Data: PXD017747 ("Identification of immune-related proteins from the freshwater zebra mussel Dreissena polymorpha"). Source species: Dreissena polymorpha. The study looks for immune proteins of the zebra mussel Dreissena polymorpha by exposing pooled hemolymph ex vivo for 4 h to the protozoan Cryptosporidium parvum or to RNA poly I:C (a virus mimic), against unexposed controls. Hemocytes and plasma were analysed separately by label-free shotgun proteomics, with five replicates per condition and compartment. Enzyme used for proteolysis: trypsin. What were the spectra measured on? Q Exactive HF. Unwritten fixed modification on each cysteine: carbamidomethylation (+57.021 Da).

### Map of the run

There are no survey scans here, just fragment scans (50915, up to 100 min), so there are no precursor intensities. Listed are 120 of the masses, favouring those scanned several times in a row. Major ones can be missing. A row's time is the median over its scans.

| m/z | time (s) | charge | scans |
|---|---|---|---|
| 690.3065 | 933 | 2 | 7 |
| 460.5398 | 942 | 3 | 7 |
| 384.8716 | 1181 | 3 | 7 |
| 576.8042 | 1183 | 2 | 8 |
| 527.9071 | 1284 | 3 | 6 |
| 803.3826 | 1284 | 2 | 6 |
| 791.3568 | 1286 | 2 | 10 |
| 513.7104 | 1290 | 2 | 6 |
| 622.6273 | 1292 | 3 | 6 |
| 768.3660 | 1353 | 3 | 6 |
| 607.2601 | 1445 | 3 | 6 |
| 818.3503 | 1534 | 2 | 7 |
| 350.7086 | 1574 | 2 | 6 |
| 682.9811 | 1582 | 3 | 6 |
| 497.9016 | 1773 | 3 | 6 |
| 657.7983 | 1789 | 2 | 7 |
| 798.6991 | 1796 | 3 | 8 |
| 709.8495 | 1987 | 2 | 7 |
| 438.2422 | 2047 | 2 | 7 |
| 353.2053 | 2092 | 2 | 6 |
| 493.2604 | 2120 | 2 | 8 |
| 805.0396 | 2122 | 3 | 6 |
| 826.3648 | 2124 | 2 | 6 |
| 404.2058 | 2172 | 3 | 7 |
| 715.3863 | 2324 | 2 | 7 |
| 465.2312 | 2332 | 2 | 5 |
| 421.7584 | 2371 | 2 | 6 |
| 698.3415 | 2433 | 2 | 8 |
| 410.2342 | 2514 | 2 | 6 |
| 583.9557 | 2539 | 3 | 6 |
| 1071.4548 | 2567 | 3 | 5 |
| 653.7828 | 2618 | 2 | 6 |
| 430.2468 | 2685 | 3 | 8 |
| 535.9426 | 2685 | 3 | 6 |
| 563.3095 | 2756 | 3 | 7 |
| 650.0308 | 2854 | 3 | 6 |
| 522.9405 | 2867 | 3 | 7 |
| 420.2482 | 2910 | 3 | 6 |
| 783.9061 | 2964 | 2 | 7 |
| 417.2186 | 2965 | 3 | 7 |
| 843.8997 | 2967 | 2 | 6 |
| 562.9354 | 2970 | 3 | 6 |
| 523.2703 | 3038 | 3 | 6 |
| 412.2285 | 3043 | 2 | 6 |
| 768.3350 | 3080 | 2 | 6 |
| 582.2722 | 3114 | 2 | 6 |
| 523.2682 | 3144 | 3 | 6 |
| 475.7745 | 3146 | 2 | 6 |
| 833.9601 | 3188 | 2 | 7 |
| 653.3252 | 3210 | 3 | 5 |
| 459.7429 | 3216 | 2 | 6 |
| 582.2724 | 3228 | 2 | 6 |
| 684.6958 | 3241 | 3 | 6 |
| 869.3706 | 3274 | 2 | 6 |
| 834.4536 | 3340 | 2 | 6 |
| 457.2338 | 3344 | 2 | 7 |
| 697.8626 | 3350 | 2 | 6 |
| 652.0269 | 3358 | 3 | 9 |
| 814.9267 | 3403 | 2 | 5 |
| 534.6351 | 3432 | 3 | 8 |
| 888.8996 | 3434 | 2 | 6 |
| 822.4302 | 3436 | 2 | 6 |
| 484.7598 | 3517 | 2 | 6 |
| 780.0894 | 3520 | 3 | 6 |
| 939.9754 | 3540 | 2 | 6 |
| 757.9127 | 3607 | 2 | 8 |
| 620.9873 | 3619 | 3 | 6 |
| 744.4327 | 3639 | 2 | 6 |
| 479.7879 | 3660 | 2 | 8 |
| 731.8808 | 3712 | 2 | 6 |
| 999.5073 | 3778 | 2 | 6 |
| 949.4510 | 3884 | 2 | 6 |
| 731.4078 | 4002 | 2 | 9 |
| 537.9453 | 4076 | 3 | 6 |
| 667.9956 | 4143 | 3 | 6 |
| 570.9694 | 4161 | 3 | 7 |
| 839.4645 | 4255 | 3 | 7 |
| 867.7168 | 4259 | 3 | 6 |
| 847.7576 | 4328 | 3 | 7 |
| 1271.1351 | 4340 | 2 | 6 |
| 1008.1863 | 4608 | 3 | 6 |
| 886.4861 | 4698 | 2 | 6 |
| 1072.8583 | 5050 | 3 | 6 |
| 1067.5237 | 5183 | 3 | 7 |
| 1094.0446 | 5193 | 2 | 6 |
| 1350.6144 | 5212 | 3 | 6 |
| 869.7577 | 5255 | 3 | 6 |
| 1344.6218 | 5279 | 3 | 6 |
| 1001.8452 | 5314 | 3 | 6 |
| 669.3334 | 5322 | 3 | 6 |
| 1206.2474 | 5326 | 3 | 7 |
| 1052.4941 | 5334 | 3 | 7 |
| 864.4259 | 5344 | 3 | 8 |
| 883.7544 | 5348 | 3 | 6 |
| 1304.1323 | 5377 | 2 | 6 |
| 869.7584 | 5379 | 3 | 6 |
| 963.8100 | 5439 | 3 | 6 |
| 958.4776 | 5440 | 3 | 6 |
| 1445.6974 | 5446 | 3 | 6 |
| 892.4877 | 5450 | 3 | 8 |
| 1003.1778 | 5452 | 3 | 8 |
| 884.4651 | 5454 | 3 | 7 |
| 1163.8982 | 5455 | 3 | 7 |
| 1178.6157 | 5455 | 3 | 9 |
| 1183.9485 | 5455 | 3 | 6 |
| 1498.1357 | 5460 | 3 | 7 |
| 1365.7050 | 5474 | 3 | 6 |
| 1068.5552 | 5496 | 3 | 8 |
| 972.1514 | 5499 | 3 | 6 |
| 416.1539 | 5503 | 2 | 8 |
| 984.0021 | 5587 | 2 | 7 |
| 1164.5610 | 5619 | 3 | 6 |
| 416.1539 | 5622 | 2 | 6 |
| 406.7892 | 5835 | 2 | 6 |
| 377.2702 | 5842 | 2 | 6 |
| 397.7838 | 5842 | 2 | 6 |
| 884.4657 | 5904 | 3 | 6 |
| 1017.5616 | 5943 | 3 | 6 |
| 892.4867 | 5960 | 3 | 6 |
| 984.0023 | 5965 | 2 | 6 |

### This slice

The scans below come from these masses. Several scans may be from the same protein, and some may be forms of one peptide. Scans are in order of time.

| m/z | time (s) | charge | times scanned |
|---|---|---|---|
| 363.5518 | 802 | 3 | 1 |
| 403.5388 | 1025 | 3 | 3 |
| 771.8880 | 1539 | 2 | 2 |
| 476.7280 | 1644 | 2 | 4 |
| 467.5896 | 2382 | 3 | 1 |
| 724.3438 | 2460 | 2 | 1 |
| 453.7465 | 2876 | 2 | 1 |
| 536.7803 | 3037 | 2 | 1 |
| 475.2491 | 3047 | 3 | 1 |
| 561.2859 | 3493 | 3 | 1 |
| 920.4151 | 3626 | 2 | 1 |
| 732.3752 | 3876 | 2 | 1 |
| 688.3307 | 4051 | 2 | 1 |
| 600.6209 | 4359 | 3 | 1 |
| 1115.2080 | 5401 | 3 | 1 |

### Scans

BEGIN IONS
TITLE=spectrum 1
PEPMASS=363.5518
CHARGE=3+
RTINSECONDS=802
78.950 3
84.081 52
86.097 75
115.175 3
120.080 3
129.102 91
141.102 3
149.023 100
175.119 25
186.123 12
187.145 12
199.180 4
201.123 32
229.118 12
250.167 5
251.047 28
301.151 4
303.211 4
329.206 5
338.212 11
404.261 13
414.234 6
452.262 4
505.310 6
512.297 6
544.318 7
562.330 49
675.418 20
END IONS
Suggested sequence: GKDLIGTTKR (99%)
Fragment annotation:
K-NH3 immonium	84.081
L/I immonium	86.097
y1	175.119
b2	186.123
int(DL-CO)	201.123
int(DL)	229.118
b3	301.151
y2	303.211
y6-H2O^2	329.206
y6^2	338.212
y3	404.261
b4	414.234
y8^2	452.262
y4	505.310
y5-H2O	544.318
y5	562.330
y6	675.418

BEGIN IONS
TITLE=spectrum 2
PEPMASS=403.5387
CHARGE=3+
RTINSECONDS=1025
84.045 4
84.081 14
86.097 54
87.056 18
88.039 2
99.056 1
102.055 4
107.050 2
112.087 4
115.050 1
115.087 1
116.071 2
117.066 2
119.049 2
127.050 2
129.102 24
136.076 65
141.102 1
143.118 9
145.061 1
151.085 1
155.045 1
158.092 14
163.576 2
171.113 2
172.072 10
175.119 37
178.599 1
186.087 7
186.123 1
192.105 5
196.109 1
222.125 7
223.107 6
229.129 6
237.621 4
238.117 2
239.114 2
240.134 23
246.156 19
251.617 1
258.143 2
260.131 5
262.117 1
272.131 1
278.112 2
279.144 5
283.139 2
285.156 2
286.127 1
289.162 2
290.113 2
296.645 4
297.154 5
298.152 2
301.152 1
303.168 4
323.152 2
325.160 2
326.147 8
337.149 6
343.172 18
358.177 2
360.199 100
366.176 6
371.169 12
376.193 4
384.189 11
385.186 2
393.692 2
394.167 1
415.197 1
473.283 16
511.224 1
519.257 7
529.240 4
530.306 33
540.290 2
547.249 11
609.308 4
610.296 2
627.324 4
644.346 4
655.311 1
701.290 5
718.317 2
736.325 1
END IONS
Suggested sequence: EKGSYNGLNAR (99%)
Fragment annotation:
E-H2O immonium	84.045
K-NH3 immonium	84.081
L/I immonium	86.097
N immonium	87.056
a1	102.055
R-NH3 immonium	112.087
int(GS-CO)	117.066
int(GS-H2O)	127.050
Y immonium	136.076
int(GL-CO)	143.118
int(GS)	145.061
y1-NH3	158.092
int(GL)	171.113
int(NG)	172.072
y1	175.119
int(NA)	186.087
int(KG)	186.123
y2-NH3	229.129
b2-H2O	240.134
y2	246.156
b2	258.143
int(YN)	278.112
int(NGL)	285.156
b3-H2O	297.154
y3-NH3	343.172
y3	360.199
b4-H2O	384.189
y4	473.283
y5	530.306
b5-H2O	547.249
y6-NH3	627.324
y6	644.346
b7-H2O	718.317
b7	736.325

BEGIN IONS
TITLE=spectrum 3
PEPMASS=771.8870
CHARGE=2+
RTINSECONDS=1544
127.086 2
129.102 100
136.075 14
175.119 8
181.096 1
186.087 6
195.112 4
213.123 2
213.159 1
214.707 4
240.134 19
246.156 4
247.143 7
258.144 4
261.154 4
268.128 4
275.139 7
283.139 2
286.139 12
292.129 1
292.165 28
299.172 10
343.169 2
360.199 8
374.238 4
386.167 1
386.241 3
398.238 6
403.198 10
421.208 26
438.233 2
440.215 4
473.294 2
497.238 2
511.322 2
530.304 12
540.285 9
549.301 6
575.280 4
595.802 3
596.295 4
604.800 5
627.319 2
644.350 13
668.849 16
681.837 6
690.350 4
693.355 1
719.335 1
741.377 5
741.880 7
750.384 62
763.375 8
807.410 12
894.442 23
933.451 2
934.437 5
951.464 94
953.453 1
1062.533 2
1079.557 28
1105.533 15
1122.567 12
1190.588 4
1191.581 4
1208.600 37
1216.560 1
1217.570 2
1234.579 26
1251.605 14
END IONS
Compared with scan 2, this peptide measures about 334.17 Da heavier. The peaks in common include that scan's y1, y2, y3, y5 and y6.
Suggested sequence: YKEK(carb)GSYNGLNAR (85%)
Fragment annotation:
Y immonium	136.075
y1	175.119
int(NA)	186.087
int(KE-H2O)	240.134
y2	246.156
int(KE)	258.144
b2-NH3	275.139
b2	292.165
int(LNA)	299.172
y3-NH3	343.169
y3	360.199
b3-H2O	403.198
b3	421.208
y5	530.304
b4-NH3	575.280
y6-NH3	627.319
y6	644.350
y12-NH3^2	681.837
y12^2	690.350
b6-NH3	719.335
precursor-NH3^2	763.375
y7	807.410
y8	894.442
y9-H2O	933.451
y9-NH3	934.437
y9	951.464
y10-NH3	1105.533
y10	1122.567
y11-NH3	1234.579
y11	1251.605

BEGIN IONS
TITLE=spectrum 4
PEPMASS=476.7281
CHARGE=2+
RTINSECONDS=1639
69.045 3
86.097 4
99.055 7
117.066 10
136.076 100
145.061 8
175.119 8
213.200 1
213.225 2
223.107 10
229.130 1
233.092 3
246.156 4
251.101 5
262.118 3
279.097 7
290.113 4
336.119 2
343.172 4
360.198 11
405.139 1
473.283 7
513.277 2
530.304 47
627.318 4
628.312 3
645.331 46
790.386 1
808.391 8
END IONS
Relative to scan 2, this peptide measures about 256.15 Da lighter. Recurring here: scan 2's y1, y2, y3, y4 and y5.
Suggested sequence: GSYN(deam)GLNAR (99%)
Fragment annotation:
L/I immonium	86.097
a2	117.066
Y immonium	136.076
b2	145.061
y1	175.119
int(SY-CO)	223.107
y2-NH3	229.130
int(SY-H2O)	233.092
y2	246.156
int(SY)	251.101
int(YN(deam))	279.097
b3-H2O	290.113
int(YN(deam)G)	336.119
y3-NH3	343.172
y3	360.198
b4-H2O	405.139
y4	473.283
y5-NH3	513.277
y5	530.304
y6	645.331
y7	808.391

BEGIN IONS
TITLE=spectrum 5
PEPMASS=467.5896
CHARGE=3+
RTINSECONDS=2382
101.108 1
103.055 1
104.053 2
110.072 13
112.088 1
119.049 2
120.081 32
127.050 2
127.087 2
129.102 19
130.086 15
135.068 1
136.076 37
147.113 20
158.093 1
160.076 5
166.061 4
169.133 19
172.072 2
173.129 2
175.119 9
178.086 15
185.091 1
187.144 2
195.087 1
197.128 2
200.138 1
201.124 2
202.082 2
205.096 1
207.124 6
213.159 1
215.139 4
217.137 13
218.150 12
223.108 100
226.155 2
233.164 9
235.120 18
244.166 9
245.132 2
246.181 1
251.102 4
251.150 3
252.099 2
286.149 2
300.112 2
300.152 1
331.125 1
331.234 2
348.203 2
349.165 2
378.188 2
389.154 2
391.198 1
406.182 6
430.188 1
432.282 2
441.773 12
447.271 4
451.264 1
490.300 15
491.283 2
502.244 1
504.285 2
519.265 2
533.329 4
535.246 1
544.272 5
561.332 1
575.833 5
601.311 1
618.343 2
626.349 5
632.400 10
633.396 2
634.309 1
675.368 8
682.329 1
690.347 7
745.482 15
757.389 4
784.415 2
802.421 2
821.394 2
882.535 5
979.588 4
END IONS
Suggested sequence: SYGNPHLVTTLAK (99%)
Fragment annotation:
K immonium	101.108
H immonium	110.072
y1-H2O	129.102
y1-NH3	130.086
Y immonium	136.076
y1	147.113
int(GN)	172.072
int(TL-CO)	187.144
int(TL-H2O)	197.128
y2-H2O	200.138
y2-NH3	201.124
int(PH-CO)	207.124
int(LV)	213.159
int(TL)	215.139
y2	218.150
a2	223.108
int(PH)	235.120
b2	251.102
int(HL)	251.150
y3	331.234
int(PHL)	348.203
int(GNPH)	406.182
y4	432.282
y8^2	441.773
int(PHLV)	447.271
int(HLVT)	451.264
y9^2	490.300
y5	533.329
y11^2	575.833
y6	632.400
y7	745.482
y8	882.535
y9	979.588
Likely interfering peptide: IMADLM(ox)PK (2+, m/z 467.74): y2 244.166, b2 245.132, y3 391.198, y4 504.285, y6 690.347, y7 821.394

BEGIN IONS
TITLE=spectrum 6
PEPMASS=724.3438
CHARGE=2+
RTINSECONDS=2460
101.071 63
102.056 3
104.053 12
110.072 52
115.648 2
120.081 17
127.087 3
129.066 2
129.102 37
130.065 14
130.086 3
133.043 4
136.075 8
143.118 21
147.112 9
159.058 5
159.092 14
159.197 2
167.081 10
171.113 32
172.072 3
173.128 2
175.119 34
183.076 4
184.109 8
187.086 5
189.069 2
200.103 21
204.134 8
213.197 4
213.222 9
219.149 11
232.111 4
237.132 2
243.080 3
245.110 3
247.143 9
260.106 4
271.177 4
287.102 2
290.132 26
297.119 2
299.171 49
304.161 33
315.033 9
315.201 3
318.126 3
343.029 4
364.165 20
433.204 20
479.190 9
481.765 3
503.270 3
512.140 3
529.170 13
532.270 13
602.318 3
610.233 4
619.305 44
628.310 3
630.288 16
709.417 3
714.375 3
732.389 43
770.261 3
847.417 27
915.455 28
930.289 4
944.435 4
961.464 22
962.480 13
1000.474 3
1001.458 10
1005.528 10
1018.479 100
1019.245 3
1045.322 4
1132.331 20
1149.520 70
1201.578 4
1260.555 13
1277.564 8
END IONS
Suggested sequence: VAQMGNDLSVEER (99%)
Fragment annotation:
Q immonium	101.071
E immonium	102.056
M immonium	104.053
a2	143.118
b2	171.113
int(GN)	172.072
y1	175.119
int(MG)	189.069
int(AQ)	200.103
int(QM-CO)	232.111
int(QM)	260.106
a3	271.177
b3	299.171
y2	304.161
y3	433.204
y4	532.270
y5	619.305
y11-H2O^2	630.288
y6-H2O	714.375
y6	732.389
y7	847.417
y8-NH3	944.435
y8	961.464
y9-H2O	1000.474
y9-NH3	1001.458
y9	1018.479
y10	1149.520
y11-NH3	1260.555
Likely interfering peptide: MWSDCCMDCGK (2+, m/z 725.24): y1 147.112, y2 204.134, b2 318.126, y3 364.165, y4 479.190, y5 610.233, y6 770.261, y7 930.289, y8 1045.322

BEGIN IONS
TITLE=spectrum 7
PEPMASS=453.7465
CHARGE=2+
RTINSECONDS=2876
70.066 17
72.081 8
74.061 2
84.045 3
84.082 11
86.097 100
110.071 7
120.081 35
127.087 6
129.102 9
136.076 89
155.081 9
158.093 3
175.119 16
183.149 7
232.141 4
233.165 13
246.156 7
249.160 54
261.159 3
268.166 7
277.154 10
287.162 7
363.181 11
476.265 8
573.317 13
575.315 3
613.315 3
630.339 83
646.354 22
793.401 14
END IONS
Suggested sequence: LYGPIMGR (99%)
Fragment annotation:
P immonium	70.066
L/I immonium	86.097
int(GP-CO)	127.087
Y immonium	136.076
int(GP)	155.081
y1-NH3	158.093
y1	175.119
y2	232.141
a2	249.160
int(GPI)	268.166
b2	277.154
y5^2	287.162
y3	363.181
y4	476.265
y5	573.317
y6-NH3	613.315
y6	630.339
y7	793.401

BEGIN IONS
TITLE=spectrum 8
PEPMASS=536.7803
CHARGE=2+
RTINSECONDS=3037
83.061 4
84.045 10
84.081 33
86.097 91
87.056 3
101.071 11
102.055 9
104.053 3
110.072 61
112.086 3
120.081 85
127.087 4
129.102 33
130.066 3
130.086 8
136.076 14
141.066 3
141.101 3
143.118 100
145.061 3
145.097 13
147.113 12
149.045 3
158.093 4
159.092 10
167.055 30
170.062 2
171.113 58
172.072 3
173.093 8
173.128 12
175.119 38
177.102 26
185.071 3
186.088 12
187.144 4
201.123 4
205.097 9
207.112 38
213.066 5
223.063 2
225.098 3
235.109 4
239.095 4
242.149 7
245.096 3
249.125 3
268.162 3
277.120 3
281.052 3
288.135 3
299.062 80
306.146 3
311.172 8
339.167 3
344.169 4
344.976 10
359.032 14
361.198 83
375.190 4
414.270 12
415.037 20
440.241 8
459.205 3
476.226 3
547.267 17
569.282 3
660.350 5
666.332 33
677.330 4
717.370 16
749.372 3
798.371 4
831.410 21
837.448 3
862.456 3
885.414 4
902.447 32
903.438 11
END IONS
Suggested sequence: AVANGLADWR (99%)
Fragment annotation:
L/I immonium	86.097
N immonium	87.056
R-NH3 immonium	112.086
a2	143.118
y1-NH3	158.093
W immonium	159.092
b2	171.113
int(NG)	172.072
y1	175.119
int(AN)	186.088
b3	242.149
b4-NH3	339.167
y2-NH3	344.169
y2	361.198
y3	476.226
y4	547.267
y5	660.350
y6	717.370
y7	831.410
y8-NH3	885.414
y8	902.447

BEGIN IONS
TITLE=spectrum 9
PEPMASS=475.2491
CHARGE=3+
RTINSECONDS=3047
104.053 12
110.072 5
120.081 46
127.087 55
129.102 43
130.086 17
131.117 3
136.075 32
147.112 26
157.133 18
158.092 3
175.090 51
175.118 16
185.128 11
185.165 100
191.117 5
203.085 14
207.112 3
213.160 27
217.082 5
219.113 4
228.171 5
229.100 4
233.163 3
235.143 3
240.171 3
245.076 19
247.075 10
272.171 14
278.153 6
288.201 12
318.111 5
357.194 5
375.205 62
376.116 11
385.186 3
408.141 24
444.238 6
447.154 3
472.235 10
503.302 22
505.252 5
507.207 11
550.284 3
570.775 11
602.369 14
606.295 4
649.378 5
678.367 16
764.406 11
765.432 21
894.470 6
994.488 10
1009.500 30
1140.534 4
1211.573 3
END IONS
Suggested sequence: VLAMDEYMKPVK (75%)
Fragment annotation:
M immonium	104.053
y1-H2O	129.102
y1-NH3	130.086
Y immonium	136.075
y1	147.112
a2	185.165
b2	213.160
y2-H2O	228.171
int(AMD)	318.111
int(MKP)	357.194
int(MDE)	376.116
int(DEY)	408.141
int(AMDE)	447.154
y8^2	505.252
y9^2	570.775
y5	602.369
y10^2	606.295
y6	765.432
y7	894.470
y8	1009.500
y9	1140.534
y10	1211.573

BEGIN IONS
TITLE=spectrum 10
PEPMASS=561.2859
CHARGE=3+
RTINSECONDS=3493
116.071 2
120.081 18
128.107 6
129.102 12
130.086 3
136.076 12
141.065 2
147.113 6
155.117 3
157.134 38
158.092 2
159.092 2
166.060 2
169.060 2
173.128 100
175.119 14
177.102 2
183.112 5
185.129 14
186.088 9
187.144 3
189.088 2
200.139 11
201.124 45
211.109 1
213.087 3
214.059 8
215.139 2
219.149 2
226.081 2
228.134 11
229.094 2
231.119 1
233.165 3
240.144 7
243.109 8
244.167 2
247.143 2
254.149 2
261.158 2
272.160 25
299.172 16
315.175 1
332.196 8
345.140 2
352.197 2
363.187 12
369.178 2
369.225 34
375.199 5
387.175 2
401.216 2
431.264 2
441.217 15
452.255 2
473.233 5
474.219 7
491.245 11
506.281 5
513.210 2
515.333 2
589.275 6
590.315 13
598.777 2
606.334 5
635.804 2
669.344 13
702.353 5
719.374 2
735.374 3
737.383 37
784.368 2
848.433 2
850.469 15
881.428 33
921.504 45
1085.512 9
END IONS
Suggested sequence: ALNLGQGFPDYHPPR (99%)
Fragment annotation:
F immonium	120.081
Y immonium	136.076
a2	157.134
y1-NH3	158.092
y1	175.119
b2	185.129
int(GQG)	243.109
b3	299.172
y3-NH3	352.197
y3	369.225
y7^2	441.217
b5-NH3	452.255
y4	506.281
int(PDYH)	513.210
y10-NH3^2	598.777
y11^2	635.804
y5	669.344
y6	784.368
y7	881.428
y9	1085.512
Likely interfering peptide: SLAIFVQTDK (2+, m/z 561.31): y1 147.113, b2 201.124, b3 272.160, y3 363.187, y4 491.245, y5 590.315, y6 737.383, y7 850.469, y8 921.504

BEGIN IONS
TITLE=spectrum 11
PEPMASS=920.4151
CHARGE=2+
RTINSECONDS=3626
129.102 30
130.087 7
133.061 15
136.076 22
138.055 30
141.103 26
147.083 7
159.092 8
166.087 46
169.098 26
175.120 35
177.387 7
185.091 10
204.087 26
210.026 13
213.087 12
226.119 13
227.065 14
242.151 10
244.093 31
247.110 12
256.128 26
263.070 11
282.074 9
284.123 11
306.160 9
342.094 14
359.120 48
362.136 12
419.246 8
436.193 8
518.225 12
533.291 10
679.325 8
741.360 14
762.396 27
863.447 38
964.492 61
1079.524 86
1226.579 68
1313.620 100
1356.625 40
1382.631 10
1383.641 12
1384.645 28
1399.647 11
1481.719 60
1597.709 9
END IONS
Suggested sequence: DQDPASFDTTTQNIMR (99%)
Fragment annotation:
int(PA-CO)	141.103
int(PA)	169.098
y1	175.120
int(DP-CO)	185.091
int(DP)	213.087
b2-NH3	227.065
b2	244.093
int(PAS)	256.128
int(DPA)	284.123
y2	306.160
b3-NH3	342.094
b3	359.120
y3	419.246
int(PASFD)	518.225
y4	533.291
y13^2	741.360
y6	762.396
y7	863.447
y8	964.492
y9	1079.524
y10	1226.579
y11	1313.620
y12	1384.645
y13	1481.719

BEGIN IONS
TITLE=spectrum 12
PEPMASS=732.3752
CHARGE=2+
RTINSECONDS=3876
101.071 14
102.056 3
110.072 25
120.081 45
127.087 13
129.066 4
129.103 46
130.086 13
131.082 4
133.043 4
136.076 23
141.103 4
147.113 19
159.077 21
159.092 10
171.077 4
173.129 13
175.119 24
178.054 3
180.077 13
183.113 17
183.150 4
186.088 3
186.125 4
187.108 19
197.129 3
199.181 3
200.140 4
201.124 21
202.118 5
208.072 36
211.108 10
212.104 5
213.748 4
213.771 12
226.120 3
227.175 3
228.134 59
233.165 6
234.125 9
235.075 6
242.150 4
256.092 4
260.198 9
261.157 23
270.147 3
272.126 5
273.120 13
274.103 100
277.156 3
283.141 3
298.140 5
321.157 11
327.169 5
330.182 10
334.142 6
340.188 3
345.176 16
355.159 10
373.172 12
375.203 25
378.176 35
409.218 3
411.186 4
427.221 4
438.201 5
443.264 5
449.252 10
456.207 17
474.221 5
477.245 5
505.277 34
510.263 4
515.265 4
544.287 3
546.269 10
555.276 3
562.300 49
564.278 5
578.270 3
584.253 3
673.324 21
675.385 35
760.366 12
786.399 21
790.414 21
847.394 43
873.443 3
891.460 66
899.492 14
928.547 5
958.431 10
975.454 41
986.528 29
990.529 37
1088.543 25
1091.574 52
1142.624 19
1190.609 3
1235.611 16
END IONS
Suggested sequence: TGN(deam)VTVTDLGPFGGK (99%)
Fragment annotation:
F immonium	120.081
y1-H2O	129.103
y1-NH3	130.086
a2	131.082
y1	147.113
b2	159.077
int(VT-CO)	173.129
int(VT-H2O)	183.113
y2-H2O	186.125
y2-NH3	187.108
int(VT)	201.124
b3-H2O	256.092
y3	261.157
int(GN(deam)V)	272.126
b3	274.103
a4	345.176
b4-H2O	355.159
b4	373.172
b5-H2O	456.207
b5	474.221
y5	505.277
b6-H2O	555.276
y6	562.300
y7	675.385
y8	790.414
y9-H2O	873.443
y9	891.460
y10	990.529
y11	1091.574

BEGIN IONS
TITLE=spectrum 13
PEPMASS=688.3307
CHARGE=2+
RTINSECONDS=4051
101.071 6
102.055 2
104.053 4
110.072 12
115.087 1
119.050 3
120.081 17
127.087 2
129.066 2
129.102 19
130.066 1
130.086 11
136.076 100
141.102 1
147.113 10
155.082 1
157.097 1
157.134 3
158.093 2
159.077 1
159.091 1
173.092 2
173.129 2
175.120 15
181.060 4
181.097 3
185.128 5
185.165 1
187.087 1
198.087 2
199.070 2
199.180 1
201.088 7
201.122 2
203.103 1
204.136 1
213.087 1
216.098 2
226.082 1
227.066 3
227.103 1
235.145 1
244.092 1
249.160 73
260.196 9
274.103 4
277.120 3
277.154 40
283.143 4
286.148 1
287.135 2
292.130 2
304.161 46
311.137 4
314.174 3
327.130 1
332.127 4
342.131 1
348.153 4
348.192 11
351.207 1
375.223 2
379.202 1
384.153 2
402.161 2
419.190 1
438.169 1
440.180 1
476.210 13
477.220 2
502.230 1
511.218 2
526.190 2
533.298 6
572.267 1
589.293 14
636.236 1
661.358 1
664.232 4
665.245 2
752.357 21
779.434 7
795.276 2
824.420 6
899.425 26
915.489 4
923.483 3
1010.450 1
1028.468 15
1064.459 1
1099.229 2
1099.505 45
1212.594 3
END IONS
Suggested sequence: YLAEFYIGDER (99%)
Fragment annotation:
E immonium	102.055
F immonium	120.081
Y immonium	136.076
int(LA-CO)	157.134
y1-NH3	158.093
int(AE-CO)	173.092
y1	175.120
int(LA)	185.128
int(AE)	201.088
a2	249.160
int(EF)	277.120
b2	277.154
int(FY-CO)	283.143
y2-H2O	286.148
y2-NH3	287.135
y2	304.161
int(FY)	311.137
int(AEF)	348.153
b3	348.192
y3-NH3	402.161
y3	419.190
int(EFY)	440.180
y4	476.210
int(AEFY)	511.218
y5-NH3	572.267
y5	589.293
y6	752.357
y7	899.425
y8-H2O	1010.450
y8	1028.468
y9	1099.505
y10	1212.594

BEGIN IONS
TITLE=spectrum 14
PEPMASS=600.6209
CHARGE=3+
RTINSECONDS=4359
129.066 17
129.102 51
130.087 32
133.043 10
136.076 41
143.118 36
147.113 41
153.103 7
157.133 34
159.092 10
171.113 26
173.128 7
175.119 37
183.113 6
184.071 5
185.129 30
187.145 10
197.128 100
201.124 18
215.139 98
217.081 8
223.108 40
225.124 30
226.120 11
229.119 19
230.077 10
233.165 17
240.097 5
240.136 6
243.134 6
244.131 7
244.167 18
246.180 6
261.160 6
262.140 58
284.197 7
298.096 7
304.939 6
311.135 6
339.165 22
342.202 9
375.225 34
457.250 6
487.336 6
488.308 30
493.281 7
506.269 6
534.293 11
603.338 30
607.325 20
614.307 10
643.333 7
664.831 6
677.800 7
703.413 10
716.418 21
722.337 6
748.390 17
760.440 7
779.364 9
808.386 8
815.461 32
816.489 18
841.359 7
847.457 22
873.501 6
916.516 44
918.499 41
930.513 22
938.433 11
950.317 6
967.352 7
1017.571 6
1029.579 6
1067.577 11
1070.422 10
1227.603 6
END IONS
Suggested sequence: ELNDTCHDVLDLLDK (99%)
Fragment annotation:
y1-H2O	129.102
y1-NH3	130.087
C(cam) immonium	133.043
y1	147.113
a2	215.139
b2-H2O	225.124
b2	243.134
y2-H2O	244.131
y2	262.140
b3-H2O	339.165
int(LDL)	342.202
y3	375.225
y8-NH3^2	457.250
y4	488.308
y9^2	534.293
y5	603.338
y10^2	614.307
y11^2	664.831
y6	716.418
y12^2	722.337
y13^2	779.364
y8	930.513
b8-H2O	967.352
y9	1067.577
y10	1227.603

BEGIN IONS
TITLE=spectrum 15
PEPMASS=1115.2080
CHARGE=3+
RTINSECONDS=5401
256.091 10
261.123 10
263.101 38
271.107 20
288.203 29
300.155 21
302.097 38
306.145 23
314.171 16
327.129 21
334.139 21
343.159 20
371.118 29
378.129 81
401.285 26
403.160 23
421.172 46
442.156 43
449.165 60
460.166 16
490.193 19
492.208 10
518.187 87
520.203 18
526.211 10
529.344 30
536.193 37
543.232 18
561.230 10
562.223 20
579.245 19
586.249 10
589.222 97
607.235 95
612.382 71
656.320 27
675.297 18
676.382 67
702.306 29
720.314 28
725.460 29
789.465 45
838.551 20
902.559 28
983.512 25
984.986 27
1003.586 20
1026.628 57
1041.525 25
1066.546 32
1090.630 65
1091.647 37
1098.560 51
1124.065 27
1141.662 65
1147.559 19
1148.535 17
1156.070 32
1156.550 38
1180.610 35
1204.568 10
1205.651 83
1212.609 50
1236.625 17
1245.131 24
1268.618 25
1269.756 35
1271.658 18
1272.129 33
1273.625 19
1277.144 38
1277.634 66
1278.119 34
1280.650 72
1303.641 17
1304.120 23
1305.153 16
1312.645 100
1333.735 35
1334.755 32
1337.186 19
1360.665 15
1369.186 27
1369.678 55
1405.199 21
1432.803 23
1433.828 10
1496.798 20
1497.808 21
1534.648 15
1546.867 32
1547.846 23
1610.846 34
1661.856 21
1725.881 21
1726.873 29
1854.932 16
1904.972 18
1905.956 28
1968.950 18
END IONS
Suggested sequence: SAFDDAIAELDNLNEDNYKDSTLIM(ox)QLLR (99%)
Fragment annotation:
int(FD)	263.101
y2	288.203
int(DAI)	300.155
int(DDA)	302.097
b3	306.145
int(IAE)	314.171
int(AFD)	334.139
int(LDN)	343.159
int(FDD)	378.129
y3	401.285
b4-H2O	403.160
b4	421.172
int(AFDD)	449.165
b5-H2O	518.187
y4	529.344
b5	536.193
b6-H2O	589.222
b6	607.235
y5-CH4SO	612.382
y5	676.382
b7-H2O	702.306
b7	720.314
y6	789.465
y7-CH4SO	838.551
y7	902.559
y16^2	984.986
y8	1003.586
y9-CH4SO	1026.628
y17^2	1041.525
y18-CH4SO^2	1066.546
y9	1090.630
y18^2	1098.560
y19-CH4SO^2	1124.065
y10-CH4SO	1141.662
y19-NH3^2	1147.559
y19^2	1156.070
y20-CH4SO^2	1180.610
y10	1205.651
y20^2	1212.609
y21-CH4SO^2	1245.131
y21-NH3^2	1268.618
y11-CH4SO	1269.756
y21^2	1277.144
y22-CH4SO^2	1280.650
y22-H2O^2	1303.641
y22-NH3^2	1304.120
y22^2	1312.645
y11	1333.735
y23-CH4SO^2	1337.186
y23-NH3^2	1360.665
y23^2	1369.186
y23^2 M+1	1369.678
y12	1496.798
y12 M+1	1497.808
y13	1610.846
y14	1725.881
y14 M+1	1726.873
y15	1854.932
y16-CH4SO	1904.972
y16	1968.950

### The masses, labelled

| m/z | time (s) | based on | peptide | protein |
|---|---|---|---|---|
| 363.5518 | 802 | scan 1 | GKDLIGTTKR | Adenylosuccinate synthetase (A0A9D4R8Z8) |
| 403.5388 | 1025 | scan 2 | EKGSYNGLNAR | Jacalin-type lectin domain-containing protein (A0A9D4M163) |
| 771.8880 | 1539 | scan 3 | YKEK(carb)GSYNGLNAR | Jacalin-type lectin domain-containing protein (A0A9D4M163) |
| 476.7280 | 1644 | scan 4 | GSYN(deam)GLNAR | Jacalin-type lectin domain-containing protein (A0A9D4M163) |
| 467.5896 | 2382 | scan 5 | SYGNPHLVTTLAK | Aminotransferase class I/classII large domain-containing protein (A0A9D4FMR8) |
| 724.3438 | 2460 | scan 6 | VAQMGNDLSVEER | 14-3-3 protein epsilon (A0A9D4S663) |
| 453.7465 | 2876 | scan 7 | LYGPIMGR | Aminotransferase class I/classII large domain-containing protein (A0A9D4FMR8) |
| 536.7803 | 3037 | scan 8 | AVANGLADWR | Adenylosuccinate synthetase (A0A9D4R8Z8) |
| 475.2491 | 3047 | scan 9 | VLAMDEYMKPVK (uncertain) | - |
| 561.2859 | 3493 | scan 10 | ALNLGQGFPDYHPPR | Aminotransferase class I/classII large domain-containing protein (A0A9D4FMR8) |
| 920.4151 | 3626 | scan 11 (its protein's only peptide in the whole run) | DQDPASFDTTTQNIMR | P-type domain-containing protein (A0A9D4LRZ4) (rests on one peptide) |
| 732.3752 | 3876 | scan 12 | TGN(deam)VTVTDLGPFGGK | Jacalin-type lectin domain-containing protein (A0A9D4M163) |
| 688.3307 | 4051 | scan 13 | YLAEFYIGDER | 14-3-3 protein epsilon (A0A9D4S663) |
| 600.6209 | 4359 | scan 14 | ELNDTCHDVLDLLDK | 14-3-3 protein epsilon (A0A9D4S663) |
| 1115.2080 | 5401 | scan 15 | SAFDDAIAELDNLNEDNYKDSTLIM(ox)QLLR | 14-3-3 protein epsilon (A0A9D4S663) |

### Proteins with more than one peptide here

- Scans 1 and 8: 2 peptides of Adenylosuccinate synthetase (DPMN_101298, A0A9D4R8Z8). These scans cover residues 122-131 and 159-168 of its 446 residues.
- Scans 2, 3, 4 and 12: 4 peptides of Jacalin-type lectin domain-containing protein (DPMN_032081, A0A9D4M163). These scans cover residues 338-365 of its 365 residues.
- Scans 5, 7 and 10: 3 peptides of Aminotransferase class I/classII large domain-containing protein (DPMN_152896, A0A9D4FMR8). These scans cover residues 31-45 and 68-88 of its 426 residues.
- Scans 6, 13, 14 and 15: 4 peptides of 14-3-3 protein epsilon (DPMN_015443, A0A9D4S663). These scans cover residues 30-42, 93-107, 131-141 and 197-225 of its 257 residues.